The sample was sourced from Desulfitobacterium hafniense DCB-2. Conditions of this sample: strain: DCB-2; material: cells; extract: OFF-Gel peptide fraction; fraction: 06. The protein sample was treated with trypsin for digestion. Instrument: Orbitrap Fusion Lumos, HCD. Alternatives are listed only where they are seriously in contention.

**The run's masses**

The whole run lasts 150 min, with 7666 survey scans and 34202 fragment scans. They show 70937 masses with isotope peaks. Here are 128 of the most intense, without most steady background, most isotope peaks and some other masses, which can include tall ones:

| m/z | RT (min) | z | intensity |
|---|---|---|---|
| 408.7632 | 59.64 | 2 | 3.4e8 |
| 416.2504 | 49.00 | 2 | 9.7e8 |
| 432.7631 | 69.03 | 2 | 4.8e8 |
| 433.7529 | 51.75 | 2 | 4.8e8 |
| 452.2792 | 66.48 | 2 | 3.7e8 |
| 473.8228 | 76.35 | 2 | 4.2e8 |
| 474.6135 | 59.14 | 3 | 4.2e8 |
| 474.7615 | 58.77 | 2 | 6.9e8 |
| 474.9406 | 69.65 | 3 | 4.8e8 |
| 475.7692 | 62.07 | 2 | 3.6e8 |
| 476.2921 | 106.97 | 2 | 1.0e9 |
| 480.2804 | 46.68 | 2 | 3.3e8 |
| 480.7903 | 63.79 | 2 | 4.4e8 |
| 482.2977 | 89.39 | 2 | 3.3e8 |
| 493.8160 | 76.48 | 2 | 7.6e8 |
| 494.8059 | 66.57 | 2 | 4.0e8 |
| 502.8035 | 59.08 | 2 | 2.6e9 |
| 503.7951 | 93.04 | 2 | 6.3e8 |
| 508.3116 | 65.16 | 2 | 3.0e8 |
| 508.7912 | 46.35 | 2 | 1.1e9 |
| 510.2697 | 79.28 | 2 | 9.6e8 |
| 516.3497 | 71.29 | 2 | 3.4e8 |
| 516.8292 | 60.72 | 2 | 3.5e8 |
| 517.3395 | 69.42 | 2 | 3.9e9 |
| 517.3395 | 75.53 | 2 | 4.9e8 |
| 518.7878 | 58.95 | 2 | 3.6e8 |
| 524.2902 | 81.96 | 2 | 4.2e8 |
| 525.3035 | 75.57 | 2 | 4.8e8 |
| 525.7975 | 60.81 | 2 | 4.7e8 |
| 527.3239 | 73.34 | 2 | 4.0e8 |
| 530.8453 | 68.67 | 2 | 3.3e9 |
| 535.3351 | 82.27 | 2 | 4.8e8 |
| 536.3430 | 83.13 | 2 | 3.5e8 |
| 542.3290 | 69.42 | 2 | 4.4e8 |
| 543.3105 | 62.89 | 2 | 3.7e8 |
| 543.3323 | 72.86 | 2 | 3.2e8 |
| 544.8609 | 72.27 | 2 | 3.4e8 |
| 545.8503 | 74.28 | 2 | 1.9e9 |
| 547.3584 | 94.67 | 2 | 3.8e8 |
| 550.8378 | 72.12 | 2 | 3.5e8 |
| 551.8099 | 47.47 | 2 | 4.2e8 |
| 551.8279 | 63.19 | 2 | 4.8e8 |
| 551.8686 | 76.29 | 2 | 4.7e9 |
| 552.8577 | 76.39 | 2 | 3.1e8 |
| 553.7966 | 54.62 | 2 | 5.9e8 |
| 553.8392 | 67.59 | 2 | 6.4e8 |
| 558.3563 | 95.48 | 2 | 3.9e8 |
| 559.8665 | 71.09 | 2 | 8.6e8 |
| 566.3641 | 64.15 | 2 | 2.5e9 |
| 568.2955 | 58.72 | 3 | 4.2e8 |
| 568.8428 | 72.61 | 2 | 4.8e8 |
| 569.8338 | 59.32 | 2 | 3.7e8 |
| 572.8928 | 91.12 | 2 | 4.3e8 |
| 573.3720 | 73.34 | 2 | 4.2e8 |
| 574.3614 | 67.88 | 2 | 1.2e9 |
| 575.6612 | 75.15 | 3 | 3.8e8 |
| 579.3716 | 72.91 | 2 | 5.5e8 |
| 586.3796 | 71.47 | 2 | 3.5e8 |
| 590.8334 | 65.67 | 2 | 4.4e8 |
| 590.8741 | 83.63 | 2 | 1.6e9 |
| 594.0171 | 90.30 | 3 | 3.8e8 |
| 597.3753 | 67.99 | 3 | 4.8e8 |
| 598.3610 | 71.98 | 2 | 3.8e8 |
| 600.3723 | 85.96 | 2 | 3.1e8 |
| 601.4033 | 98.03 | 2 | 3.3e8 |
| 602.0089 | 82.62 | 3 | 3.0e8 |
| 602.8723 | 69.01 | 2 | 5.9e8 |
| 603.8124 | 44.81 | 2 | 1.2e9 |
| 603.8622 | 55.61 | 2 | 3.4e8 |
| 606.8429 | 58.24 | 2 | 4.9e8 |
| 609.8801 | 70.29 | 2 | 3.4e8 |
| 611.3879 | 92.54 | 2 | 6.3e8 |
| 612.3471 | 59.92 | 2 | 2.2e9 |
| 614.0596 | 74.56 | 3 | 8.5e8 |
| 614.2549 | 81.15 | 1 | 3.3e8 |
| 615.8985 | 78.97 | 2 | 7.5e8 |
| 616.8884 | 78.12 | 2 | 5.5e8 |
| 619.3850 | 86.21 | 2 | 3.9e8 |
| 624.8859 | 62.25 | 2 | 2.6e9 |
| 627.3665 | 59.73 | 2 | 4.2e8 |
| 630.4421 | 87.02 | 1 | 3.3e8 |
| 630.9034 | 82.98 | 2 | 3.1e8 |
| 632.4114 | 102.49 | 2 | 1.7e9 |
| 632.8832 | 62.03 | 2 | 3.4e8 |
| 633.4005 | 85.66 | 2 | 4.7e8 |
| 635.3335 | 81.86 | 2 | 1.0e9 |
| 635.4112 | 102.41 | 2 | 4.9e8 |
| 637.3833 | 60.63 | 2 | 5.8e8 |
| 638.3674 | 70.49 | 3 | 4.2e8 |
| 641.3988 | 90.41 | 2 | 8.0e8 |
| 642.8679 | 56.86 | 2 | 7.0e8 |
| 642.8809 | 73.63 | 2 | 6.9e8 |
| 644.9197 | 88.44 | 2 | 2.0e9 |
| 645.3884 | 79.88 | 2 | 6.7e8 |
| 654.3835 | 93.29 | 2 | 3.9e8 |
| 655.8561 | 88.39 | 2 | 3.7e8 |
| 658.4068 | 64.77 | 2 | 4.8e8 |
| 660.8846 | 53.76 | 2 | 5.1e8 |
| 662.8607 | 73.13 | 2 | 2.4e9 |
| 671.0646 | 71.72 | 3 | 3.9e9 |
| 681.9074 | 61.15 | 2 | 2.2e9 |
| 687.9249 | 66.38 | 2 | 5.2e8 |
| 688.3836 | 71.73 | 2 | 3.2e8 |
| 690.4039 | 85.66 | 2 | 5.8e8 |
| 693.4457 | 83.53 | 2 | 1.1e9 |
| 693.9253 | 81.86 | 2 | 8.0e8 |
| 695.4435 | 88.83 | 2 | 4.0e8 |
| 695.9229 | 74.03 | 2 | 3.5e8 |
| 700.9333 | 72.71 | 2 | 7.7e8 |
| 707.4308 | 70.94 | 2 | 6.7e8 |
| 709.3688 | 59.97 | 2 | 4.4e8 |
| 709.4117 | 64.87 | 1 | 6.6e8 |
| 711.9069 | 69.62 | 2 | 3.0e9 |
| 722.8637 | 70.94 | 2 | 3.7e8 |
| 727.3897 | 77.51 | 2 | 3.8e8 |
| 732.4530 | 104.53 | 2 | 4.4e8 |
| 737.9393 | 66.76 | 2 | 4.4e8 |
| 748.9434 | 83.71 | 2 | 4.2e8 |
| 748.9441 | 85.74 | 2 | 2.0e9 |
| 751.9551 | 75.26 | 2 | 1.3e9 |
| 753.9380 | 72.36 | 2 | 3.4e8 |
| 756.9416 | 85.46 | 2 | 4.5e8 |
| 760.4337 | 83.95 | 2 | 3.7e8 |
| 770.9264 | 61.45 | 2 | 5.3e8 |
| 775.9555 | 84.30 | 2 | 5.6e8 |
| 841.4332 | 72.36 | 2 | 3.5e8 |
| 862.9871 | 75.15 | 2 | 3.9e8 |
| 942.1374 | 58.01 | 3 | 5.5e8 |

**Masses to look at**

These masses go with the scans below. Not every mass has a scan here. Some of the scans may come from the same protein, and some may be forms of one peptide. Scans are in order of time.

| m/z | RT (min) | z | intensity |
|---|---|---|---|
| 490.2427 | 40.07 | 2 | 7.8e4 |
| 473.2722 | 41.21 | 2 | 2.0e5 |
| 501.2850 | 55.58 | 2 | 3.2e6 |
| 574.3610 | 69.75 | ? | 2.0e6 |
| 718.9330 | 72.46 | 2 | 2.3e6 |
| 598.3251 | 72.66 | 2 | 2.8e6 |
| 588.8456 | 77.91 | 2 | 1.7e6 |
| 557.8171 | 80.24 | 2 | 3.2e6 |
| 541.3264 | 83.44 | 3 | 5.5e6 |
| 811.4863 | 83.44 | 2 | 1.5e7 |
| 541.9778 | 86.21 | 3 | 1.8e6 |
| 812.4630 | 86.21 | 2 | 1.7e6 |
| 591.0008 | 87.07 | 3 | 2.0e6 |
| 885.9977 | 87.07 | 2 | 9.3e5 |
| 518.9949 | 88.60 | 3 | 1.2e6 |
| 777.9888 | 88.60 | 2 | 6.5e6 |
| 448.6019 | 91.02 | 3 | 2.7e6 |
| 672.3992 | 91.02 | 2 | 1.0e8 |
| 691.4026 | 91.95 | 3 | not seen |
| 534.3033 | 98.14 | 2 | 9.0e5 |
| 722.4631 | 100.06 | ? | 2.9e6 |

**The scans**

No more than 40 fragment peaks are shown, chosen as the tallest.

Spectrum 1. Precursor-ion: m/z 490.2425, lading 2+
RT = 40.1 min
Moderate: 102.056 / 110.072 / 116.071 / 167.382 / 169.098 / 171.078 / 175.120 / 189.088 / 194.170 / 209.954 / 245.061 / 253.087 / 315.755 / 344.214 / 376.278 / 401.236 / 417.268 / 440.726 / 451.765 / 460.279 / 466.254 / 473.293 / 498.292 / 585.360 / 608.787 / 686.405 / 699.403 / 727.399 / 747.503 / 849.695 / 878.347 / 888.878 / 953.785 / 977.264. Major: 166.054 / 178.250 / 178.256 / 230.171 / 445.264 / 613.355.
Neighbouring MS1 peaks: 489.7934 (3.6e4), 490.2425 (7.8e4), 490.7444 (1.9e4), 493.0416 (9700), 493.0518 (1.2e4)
What it could be:
* (+229.16)-NTPANSM(+15.99) (confidence 0.99)
Fragment ions: {"102.056": "y1-CH4SO", "166.054": "y1", "189.088": "y2-CH4SO", "230.171": "whole tag", "253.087": "y2", "344.214": "b1", "417.268": "a2", "445.264": "b2", "585.360": "a4", "613.355": "b4", "699.403": "a5", "727.399": "b5"}

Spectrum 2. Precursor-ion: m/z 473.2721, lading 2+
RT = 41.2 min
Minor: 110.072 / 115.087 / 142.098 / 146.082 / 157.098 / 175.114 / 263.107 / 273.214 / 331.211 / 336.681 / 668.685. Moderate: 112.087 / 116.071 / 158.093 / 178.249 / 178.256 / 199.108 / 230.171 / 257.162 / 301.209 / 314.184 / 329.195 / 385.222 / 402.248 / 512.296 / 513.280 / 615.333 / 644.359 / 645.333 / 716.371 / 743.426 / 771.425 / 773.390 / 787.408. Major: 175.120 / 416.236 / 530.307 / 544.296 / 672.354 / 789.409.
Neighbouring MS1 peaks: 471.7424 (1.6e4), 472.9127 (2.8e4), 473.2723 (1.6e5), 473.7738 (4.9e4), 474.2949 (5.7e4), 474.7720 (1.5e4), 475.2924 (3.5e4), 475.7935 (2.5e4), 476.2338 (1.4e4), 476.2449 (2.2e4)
What it could be:
* (+229.16)-ADQAGVR (confidence 0.99)
Fragment ions: {"112.087": "immonium R-NH3", "157.098": "internal GV", "158.093": "y1-NH3", "175.120": "y1", "230.171": "whole tag", "257.162": "y2-NH3", "273.214": "a1", "301.209": "b1", "314.184": "y3-NH3", "331.211": "y3", "385.222": "y4-NH3", "402.248": "y4", "416.236": "b2", "513.280": "y5-NH3", "530.307": "y5", "544.296": "b3", "615.333": "b4", "644.359": "a5", "645.333": "y6", "672.354": "b5", "743.426": "a6", "771.425": "b6"}

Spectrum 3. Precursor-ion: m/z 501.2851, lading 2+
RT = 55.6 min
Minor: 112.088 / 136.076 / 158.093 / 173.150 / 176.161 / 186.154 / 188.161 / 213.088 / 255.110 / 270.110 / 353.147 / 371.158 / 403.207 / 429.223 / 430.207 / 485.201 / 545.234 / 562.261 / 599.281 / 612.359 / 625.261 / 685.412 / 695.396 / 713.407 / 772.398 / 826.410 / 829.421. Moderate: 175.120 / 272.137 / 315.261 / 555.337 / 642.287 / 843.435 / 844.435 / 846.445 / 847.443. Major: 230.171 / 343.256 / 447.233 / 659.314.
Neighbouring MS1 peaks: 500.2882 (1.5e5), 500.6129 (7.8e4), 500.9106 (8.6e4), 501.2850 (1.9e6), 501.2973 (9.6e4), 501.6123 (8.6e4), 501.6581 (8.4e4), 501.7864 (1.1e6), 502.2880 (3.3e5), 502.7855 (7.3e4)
What it could be:
* (+229.16)-IPDGTNR (confidence 0.99)
Fragment ions: {"112.088": "immonium R-NH3", "158.093": "y1-NH3", "175.120": "y1", "213.088": "internal PD", "230.171": "whole tag", "270.110": "internal PDG", "272.137": "y2-NH3", "315.261": "a1", "343.256": "b1", "371.158": "internal PDGT", "429.223": "y4-H2O", "430.207": "y4-NH3", "447.233": "y4", "485.201": "internal PDGTN", "545.234": "y5-NH3", "555.337": "b3", "562.261": "y5", "612.359": "b4", "642.287": "y6-NH3", "659.314": "y6", "685.412": "a5", "695.396": "b5-H2O", "713.407": "b5"}

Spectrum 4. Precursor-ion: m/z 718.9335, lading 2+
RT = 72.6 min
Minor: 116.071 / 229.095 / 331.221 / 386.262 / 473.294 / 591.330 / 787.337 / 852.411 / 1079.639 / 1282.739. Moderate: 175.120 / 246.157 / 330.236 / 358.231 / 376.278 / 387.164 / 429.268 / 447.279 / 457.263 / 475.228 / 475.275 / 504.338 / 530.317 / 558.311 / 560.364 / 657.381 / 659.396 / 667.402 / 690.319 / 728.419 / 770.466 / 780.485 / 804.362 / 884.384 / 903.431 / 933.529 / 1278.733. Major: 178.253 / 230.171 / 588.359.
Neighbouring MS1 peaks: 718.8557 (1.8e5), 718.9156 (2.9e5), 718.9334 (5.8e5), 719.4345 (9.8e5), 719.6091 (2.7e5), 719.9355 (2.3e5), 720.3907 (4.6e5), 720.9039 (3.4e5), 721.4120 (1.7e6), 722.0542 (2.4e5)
What it could be:
* (+229.16)-QAEVLYQK(+229.16) (confidence 0.99)
Fragment ions: {"230.171": "whole tag", "330.236": "a1", "358.231": "b1", "376.278": "y1", "429.268": "b2", "504.338": "y2", "530.317": "a3", "558.311": "b3", "657.381": "b4", "667.402": "y3", "770.466": "b5", "780.485": "y4", "933.529": "b6", "1079.639": "y7"}

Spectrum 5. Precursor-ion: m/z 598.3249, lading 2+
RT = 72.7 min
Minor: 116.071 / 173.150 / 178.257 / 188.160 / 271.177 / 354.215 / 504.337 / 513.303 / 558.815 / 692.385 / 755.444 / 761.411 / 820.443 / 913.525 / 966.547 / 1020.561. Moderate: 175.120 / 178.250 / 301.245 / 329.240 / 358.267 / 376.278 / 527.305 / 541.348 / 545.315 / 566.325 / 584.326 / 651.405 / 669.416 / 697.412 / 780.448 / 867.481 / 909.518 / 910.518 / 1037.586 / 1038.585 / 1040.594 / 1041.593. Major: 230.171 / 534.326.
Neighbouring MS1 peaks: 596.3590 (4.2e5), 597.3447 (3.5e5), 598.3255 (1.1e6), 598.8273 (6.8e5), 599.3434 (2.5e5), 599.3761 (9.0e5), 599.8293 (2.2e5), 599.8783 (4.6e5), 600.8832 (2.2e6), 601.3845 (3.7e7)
What it could be:
* (+229.16)-M(+15.99)VDGIM(+15.99)IR (confidence 0.90)
Fragment ions: {"175.120": "y1", "230.171": "whole tag", "271.177": "y2-NH3", "527.305": "b3-CH4SO", "541.348": "y5-CH4SO", "566.325": "prec-CH4SO²⁺", "584.326": "b4-CH4SO", "697.412": "b5-CH4SO", "755.444": "y7-CH4SO", "761.411": "b5"}

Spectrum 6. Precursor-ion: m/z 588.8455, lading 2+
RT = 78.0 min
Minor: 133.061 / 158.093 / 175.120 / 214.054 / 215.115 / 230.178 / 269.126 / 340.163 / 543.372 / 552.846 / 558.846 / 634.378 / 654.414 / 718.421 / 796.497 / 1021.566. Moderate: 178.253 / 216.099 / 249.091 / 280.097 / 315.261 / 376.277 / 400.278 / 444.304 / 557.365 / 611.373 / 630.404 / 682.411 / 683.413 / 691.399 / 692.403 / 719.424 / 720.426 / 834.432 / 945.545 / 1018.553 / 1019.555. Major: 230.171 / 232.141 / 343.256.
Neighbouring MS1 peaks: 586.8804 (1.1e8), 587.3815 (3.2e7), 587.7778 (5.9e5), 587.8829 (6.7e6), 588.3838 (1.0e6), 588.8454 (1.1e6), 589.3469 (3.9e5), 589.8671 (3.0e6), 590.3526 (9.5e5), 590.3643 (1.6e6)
What it could be:
* (+229.16)-ITVSLSDGR (confidence 0.99)
Fragment ions: {"158.093": "y1-NH3", "175.120": "y1", "215.115": "y2-NH3", "230.171": "whole tag", "232.141": "y2", "315.261": "a1", "343.256": "b1", "444.304": "b2", "543.372": "b3", "630.404": "b4", "834.432": "y8", "945.545": "b7"}

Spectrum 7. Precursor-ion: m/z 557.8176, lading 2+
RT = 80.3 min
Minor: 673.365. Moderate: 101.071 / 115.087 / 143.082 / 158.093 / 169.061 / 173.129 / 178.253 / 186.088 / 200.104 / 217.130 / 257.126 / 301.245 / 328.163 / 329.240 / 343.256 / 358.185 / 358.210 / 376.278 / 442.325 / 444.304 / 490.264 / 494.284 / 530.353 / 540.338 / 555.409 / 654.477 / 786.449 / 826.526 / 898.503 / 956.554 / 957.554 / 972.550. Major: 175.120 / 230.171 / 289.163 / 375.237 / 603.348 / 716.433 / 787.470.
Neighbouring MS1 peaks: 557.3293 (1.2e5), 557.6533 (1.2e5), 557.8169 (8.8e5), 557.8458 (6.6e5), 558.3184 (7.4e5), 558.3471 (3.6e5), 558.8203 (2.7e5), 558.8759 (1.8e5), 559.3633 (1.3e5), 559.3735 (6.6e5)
What it could be:
* AAGQALLDSLR (confidence 0.99)
Fragment ions: {"101.071": "immonium Q", "115.087": "a2", "143.082": "b2", "158.093": "y1-NH3", "175.120": "y1", "186.088": "internal GQ", "200.104": "b3", "257.126": "internal AGQ", "328.163": "b4", "358.210": "y3-NH3", "375.237": "y3", "490.264": "y4", "603.348": "y5", "716.433": "y6", "787.470": "y7", "898.503": "y8-NH3", "972.550": "y9"}

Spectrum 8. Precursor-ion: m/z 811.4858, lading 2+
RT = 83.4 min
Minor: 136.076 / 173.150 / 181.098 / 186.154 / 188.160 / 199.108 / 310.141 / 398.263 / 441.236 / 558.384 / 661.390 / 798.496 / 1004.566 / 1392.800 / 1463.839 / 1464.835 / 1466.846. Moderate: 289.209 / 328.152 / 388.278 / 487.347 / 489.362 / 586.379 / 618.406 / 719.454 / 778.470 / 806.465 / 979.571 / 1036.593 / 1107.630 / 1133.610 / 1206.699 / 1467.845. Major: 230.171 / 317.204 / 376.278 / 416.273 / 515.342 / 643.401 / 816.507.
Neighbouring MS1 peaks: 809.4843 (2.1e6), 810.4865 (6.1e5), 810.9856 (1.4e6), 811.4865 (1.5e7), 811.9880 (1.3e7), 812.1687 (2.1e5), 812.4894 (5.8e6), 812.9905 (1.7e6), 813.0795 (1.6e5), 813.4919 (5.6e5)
What it could be:
* (+229.16)-SVVAGYPTEIK(+229.16) (confidence 0.99)
Fragment ions: {"136.076": "immonium Y", "181.098": "internal PT-H2O", "199.108": "internal PT", "230.171": "whole tag", "289.209": "a1", "310.141": "internal PTE-H2O", "317.204": "b1", "328.152": "internal PTE", "376.278": "y1", "388.278": "a2", "398.263": "b2-H2O", "416.273": "b2", "441.236": "internal PTEI", "487.347": "a3", "489.362": "y2", "515.342": "b3", "558.384": "a4", "586.379": "b4", "618.406": "y3", "643.401": "b5", "719.454": "y4", "778.470": "a6", "798.496": "y5-H2O", "806.465": "b6", "816.507": "y5", "979.571": "y6", "1004.566": "b8", "1036.593": "y7", "1107.630": "y8", "1133.610": "b9", "1206.699": "y9"}

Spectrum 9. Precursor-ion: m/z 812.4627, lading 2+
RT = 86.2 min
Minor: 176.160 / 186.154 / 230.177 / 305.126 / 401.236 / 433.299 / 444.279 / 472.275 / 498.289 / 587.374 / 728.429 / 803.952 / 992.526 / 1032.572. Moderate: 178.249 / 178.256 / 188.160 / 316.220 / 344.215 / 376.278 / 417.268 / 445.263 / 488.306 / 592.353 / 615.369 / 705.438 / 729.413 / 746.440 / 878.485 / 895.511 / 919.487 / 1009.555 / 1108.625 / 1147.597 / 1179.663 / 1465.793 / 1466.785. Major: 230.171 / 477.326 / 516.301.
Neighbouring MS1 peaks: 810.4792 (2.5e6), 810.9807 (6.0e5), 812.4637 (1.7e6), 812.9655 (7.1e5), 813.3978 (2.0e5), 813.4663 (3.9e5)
What it could be:
* (+229.16)-NTAVNW(+3.99)LDTK(+229.16) (confidence 0.90)
Fragment ions: {"230.171": "whole tag", "305.126": "internal NW(+3.99)", "316.220": "a1", "344.215": "b1", "376.278": "y1", "417.268": "a2", "445.263": "b2", "477.326": "y2", "488.306": "a3", "498.289": "b3-H2O", "516.301": "b3", "587.374": "a4", "592.353": "y3", "615.369": "b4", "705.438": "y4", "729.413": "b5", "803.952": "prec-NH3²⁺", "878.485": "y5-NH3", "895.511": "y5", "919.487": "b6", "992.526": "y6-NH3", "1009.555": "y6", "1032.572": "b7", "1108.625": "y7", "1147.597": "b8", "1179.663": "y8"}

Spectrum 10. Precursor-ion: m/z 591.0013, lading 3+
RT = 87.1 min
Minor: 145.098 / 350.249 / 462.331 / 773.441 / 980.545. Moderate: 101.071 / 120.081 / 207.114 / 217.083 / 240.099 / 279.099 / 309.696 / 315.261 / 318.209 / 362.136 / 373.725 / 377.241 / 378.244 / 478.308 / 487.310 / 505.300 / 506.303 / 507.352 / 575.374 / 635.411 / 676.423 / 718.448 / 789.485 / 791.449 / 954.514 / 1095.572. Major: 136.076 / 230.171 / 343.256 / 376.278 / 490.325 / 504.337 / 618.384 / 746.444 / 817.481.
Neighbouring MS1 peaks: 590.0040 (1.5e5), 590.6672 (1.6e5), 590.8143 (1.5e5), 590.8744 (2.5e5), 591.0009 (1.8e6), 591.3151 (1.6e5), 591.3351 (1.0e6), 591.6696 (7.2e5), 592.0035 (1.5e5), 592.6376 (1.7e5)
What it could be:
* (+229.16)-LFQQAYDTAQK(+229.16) (confidence 0.99)
Fragment ions: {"101.071": "immonium Q", "120.081": "immonium F", "136.076": "immonium Y", "217.083": "internal DT", "230.171": "whole tag", "279.099": "internal YD", "315.261": "a1", "343.256": "b1", "376.278": "y1", "462.331": "a2", "487.310": "y2-NH3", "490.325": "b2", "504.337": "y2", "575.374": "y3", "618.384": "b3", "676.423": "y4", "718.448": "a4", "746.444": "b4", "773.441": "y5-H2O", "789.485": "a5", "791.449": "y5", "817.481": "b5", "954.514": "y6", "980.545": "b6", "1095.572": "b7"}

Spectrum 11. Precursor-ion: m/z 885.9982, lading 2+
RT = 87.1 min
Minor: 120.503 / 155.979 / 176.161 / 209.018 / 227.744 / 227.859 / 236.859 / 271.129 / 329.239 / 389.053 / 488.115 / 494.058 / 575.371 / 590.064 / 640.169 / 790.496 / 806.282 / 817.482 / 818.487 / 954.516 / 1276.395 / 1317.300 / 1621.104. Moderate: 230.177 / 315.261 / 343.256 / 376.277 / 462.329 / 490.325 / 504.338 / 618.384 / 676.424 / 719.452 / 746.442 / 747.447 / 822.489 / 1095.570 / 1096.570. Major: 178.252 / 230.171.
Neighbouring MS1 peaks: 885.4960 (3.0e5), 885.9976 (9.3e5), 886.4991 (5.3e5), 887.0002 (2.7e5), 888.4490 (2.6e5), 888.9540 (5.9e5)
Same neutral mass as scan 10, at another charge and at about the same time. Recurring here: that scan's b4, b5, b7, y1, y2, y3, y4 and y6.
What it could be:
* (+229.16)-LFQQAYDTAQK(+229.16) (confidence 0.99)
Fragment ions: {"230.171": "whole tag", "315.261": "a1", "343.256": "b1", "376.277": "y1", "462.329": "a2", "490.325": "b2", "504.338": "y2", "575.371": "y3", "618.384": "b3", "676.424": "y4", "746.442": "b4", "817.482": "b5", "818.487": "b5 13C", "954.516": "y6", "1095.570": "b7"}

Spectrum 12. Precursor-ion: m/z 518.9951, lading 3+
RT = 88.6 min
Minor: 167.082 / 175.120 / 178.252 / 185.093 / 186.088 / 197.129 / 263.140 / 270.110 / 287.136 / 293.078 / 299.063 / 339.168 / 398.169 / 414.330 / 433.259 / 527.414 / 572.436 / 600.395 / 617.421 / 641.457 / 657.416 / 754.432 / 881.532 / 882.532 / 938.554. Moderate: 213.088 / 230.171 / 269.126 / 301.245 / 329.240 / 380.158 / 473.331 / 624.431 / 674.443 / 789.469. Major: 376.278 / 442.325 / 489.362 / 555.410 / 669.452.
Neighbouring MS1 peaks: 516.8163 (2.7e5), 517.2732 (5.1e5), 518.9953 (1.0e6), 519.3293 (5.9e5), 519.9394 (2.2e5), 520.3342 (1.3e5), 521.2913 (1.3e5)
What it could be:
* (+229.16)-VILNPDGQIK(+229.16) (confidence 0.99)
Fragment ions: {"185.093": "internal PD-CO", "186.088": "internal GQ", "213.088": "internal PD", "230.171": "whole tag", "270.110": "internal PDG", "301.245": "a1", "329.240": "b1", "376.278": "y1", "398.169": "internal PDGQ", "414.330": "a2", "442.325": "b2", "489.362": "y2", "527.414": "a3", "555.410": "b3", "600.395": "y3-NH3", "617.421": "y3", "641.457": "a4", "657.416": "y4-NH3", "669.452": "b4", "674.443": "y4", "789.469": "y5", "881.532": "b6", "938.554": "b7"}

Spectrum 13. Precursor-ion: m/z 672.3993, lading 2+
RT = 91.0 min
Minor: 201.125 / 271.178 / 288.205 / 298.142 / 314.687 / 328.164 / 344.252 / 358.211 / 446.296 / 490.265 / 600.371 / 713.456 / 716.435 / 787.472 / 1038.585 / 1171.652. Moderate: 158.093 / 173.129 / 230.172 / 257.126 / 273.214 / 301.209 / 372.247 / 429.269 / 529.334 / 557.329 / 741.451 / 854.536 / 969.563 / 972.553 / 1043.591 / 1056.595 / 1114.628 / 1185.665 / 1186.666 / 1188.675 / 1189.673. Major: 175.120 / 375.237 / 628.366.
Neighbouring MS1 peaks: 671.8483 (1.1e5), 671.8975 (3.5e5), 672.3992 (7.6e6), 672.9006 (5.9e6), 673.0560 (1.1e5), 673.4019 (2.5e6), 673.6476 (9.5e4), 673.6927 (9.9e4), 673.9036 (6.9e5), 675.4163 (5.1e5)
Against scan 7, the neutral mass is about 229.16 Da heavier. The peaks in common include that scan's y1, y3, y4, y6, y7 and y9. Moved by the same mass: that scan's b2 to 372.247, b3 to 429.269, b4 to 557.329.
What it could be:
* (+229.16)-AAGQALLDSLR (confidence 0.99)
Fragment ions: {"158.093": "y1-NH3", "173.129": "internal SL-CO", "175.120": "y1", "201.125": "internal SL", "230.172": "whole tag", "257.126": "internal AGQ", "271.178": "y2-NH3", "273.214": "a1", "288.205": "y2", "301.209": "b1", "328.164": "internal AGQA", "344.252": "a2", "358.211": "y3-NH3", "372.247": "b2", "375.237": "y3", "429.269": "b3", "490.265": "y4", "529.334": "a4", "557.329": "b4", "600.371": "a5", "628.366": "b5", "713.456": "a6", "716.435": "y6", "741.451": "b6", "787.472": "y7", "854.536": "b7", "969.563": "b8", "972.553": "y9", "1038.585": "b9-H2O", "1043.591": "y10", "1056.595": "b9"}

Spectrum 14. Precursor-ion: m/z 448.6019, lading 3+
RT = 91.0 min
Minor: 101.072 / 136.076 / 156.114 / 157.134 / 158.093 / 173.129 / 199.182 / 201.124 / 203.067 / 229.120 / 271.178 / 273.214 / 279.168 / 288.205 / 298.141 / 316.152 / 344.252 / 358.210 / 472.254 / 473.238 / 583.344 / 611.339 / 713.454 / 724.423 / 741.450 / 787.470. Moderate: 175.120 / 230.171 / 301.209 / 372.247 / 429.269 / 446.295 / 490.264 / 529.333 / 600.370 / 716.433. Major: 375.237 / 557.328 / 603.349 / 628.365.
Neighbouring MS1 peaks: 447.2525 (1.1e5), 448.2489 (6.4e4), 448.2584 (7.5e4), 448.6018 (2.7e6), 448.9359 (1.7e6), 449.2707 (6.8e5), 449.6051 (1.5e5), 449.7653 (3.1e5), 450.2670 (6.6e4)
Same neutral mass as scan 13, at another charge and at about the same time. Shared peaks include scan 13's b5, b6, y1, y2, y3, y4, y6 and y7.
What it could be:
* (+229.16)-AAGQALLDSLR (confidence 0.99)
Fragment ions: {"101.072": "immonium Q", "158.093": "y1-NH3", "173.129": "internal SL-CO", "175.120": "y1", "201.124": "internal SL", "203.067": "internal DS", "229.120": "internal LD", "230.171": "whole tag", "271.178": "y2-NH3", "273.214": "a1", "288.205": "y2", "298.141": "internal LDS-H2O", "301.209": "b1", "316.152": "internal LDS", "344.252": "a2", "358.210": "y3-NH3", "372.247": "b2", "375.237": "y3", "429.269": "b3", "472.254": "y4-H2O", "473.238": "y4-NH3", "490.264": "y4", "529.333": "a4", "557.328": "b4", "600.370": "a5", "603.349": "y5", "611.339": "b5-NH3", "628.365": "b5", "713.454": "a6", "716.433": "y6", "724.423": "b6-NH3", "741.450": "b6", "787.470": "y7"}

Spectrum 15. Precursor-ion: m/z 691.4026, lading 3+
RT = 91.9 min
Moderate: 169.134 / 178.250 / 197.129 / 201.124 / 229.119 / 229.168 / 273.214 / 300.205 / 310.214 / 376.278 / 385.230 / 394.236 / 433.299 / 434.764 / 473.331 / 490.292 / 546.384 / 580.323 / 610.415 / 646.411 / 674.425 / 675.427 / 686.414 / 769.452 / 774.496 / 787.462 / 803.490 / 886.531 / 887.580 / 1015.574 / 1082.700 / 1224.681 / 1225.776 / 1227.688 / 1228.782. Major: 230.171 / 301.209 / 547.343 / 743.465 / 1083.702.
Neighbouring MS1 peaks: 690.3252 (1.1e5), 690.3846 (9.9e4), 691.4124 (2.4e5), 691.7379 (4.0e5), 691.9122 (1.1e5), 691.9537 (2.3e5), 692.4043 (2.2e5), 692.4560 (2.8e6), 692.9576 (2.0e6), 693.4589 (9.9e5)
What it could be:
* (+229.16)-M(+15.99)LPVTVEVSGAPVNGK(+229.16) (confidence 0.99)
Fragment ions: {"230.171": "whole tag", "310.214": "internal LPV", "376.278": "y1", "433.299": "y2", "490.292": "b2", "547.343": "y3", "646.411": "y4", "686.414": "b4", "743.465": "y5", "769.452": "b5-H2O", "787.462": "b5", "886.531": "b6", "1015.574": "b7"}

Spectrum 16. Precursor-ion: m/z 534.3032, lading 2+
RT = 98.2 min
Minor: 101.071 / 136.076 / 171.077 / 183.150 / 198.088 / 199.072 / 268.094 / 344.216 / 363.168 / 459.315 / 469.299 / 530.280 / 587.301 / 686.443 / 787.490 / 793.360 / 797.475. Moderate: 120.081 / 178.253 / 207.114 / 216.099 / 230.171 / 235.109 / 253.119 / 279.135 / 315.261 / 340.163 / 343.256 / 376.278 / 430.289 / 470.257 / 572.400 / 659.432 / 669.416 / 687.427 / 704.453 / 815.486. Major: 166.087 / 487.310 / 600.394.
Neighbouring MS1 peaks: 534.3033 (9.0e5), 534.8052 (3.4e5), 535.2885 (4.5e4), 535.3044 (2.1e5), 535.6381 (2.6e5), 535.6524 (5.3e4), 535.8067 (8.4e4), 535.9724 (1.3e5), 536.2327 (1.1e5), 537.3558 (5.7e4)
What it could be:
* (+229.16)-LSGLSQSF (confidence 0.99)
Fragment ions: {"101.071": "immonium Q", "120.081": "immonium F", "166.087": "y1", "198.088": "internal SQ-H2O", "216.099": "internal SQ", "230.171": "whole tag", "235.109": "y2-H2O", "253.119": "y2", "315.261": "a1", "343.256": "b1", "363.168": "y3-H2O", "430.289": "b2", "459.315": "a3", "469.299": "b3-H2O", "487.310": "b3", "572.400": "a4", "600.394": "b4", "659.432": "a5", "669.416": "b5-H2O", "687.427": "b5", "787.490": "a6", "797.475": "b6-H2O", "815.486": "b6"}

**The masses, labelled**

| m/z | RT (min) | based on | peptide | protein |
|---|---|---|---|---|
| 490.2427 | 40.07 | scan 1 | (+229.16)-NTPANSM(+15.99) | YbbR family protein (B8FX10) |
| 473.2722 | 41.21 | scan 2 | (+229.16)-ADQAGVR | Oxidoreductase anaerobic dimethyl sulfoxide reductase subunit C (B8FQ26) |
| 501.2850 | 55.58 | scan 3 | (+229.16)-IPDGTNR | Transcriptional regulator, XRE family (B8FPS8) |
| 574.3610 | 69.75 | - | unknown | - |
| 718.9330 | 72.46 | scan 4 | (+229.16)-QAEVLYQK(+229.16) | Efflux transporter, RND family, MFP subunit (B8FP75) |
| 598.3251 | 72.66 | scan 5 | (+229.16)-M(+15.99)VDGIM(+15.99)IR | Ornithine carbamoyltransferase (B8FWX1) |
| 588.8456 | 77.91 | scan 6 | (+229.16)-ITVSLSDGR | 2-alkenal reductase (B8FZQ6) |
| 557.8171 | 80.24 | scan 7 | AAGQALLDSLR | Adenosylcobinamide kinase (B8G2F4) |
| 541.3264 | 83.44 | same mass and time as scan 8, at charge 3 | (+229.16)-SVVAGYPTEIK(+229.16) | Adenosylcobinamide kinase (B8G2F4) |
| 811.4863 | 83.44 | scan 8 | (+229.16)-SVVAGYPTEIK(+229.16) | Adenosylcobinamide kinase (B8G2F4) |
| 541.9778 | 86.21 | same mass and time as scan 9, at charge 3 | (+229.16)-NTAVNW(+3.99)LDTK(+229.16) | bipA |
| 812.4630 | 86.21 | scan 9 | (+229.16)-NTAVNW(+3.99)LDTK(+229.16) | bipA |
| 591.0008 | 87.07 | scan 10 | (+229.16)-LFQQAYDTAQK(+229.16) | Efflux transporter, RND family, MFP subunit (B8FP75) |
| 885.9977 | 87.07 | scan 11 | (+229.16)-LFQQAYDTAQK(+229.16) | Efflux transporter, RND family, MFP subunit (B8FP75) |
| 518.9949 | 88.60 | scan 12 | (+229.16)-VILNPDGQIK(+229.16) | Efflux transporter, RND family, MFP subunit (B8FP75) |
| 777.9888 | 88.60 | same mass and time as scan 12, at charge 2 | (+229.16)-VILNPDGQIK(+229.16) | Efflux transporter, RND family, MFP subunit (B8FP75) |
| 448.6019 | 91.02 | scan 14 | (+229.16)-AAGQALLDSLR | Adenosylcobinamide kinase (B8G2F4) |
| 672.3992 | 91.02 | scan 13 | (+229.16)-AAGQALLDSLR | Adenosylcobinamide kinase (B8G2F4) |
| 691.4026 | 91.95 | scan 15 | (+229.16)-M(+15.99)LPVTVEVSGAPVNGK(+229.16) | YbbR family protein (B8FX10) |
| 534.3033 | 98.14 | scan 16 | (+229.16)-LSGLSQSF | Transcriptional regulator, XRE family (B8FPS8) |
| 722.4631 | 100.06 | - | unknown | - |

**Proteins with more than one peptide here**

- Scans 1 and 15: 2 peptides of YbbR family protein (Dhaf_0833, B8FX10). These scans cover residues 49-55 and 126-141 of its 437 residues.
- Scans 3 and 16: 2 peptides of Transcriptional regulator, XRE family (Dhaf_1696, B8FPS8). These scans cover residues 24-31 and 144-150 of its 371 residues.
- Scans 4, 10, 11 and 12: 3 peptides of Efflux transporter, RND family, MFP subunit (Dhaf_1550, B8FP75). These scans cover residues 139-149, 199-206 and 392-401 of its 413 residues.
- Scans 7, 8, 13 and 14: 2 peptides of Adenosylcobinamide kinase (Dhaf_3286, B8G2F4). These scans cover residues 179-200 of its 204 residues.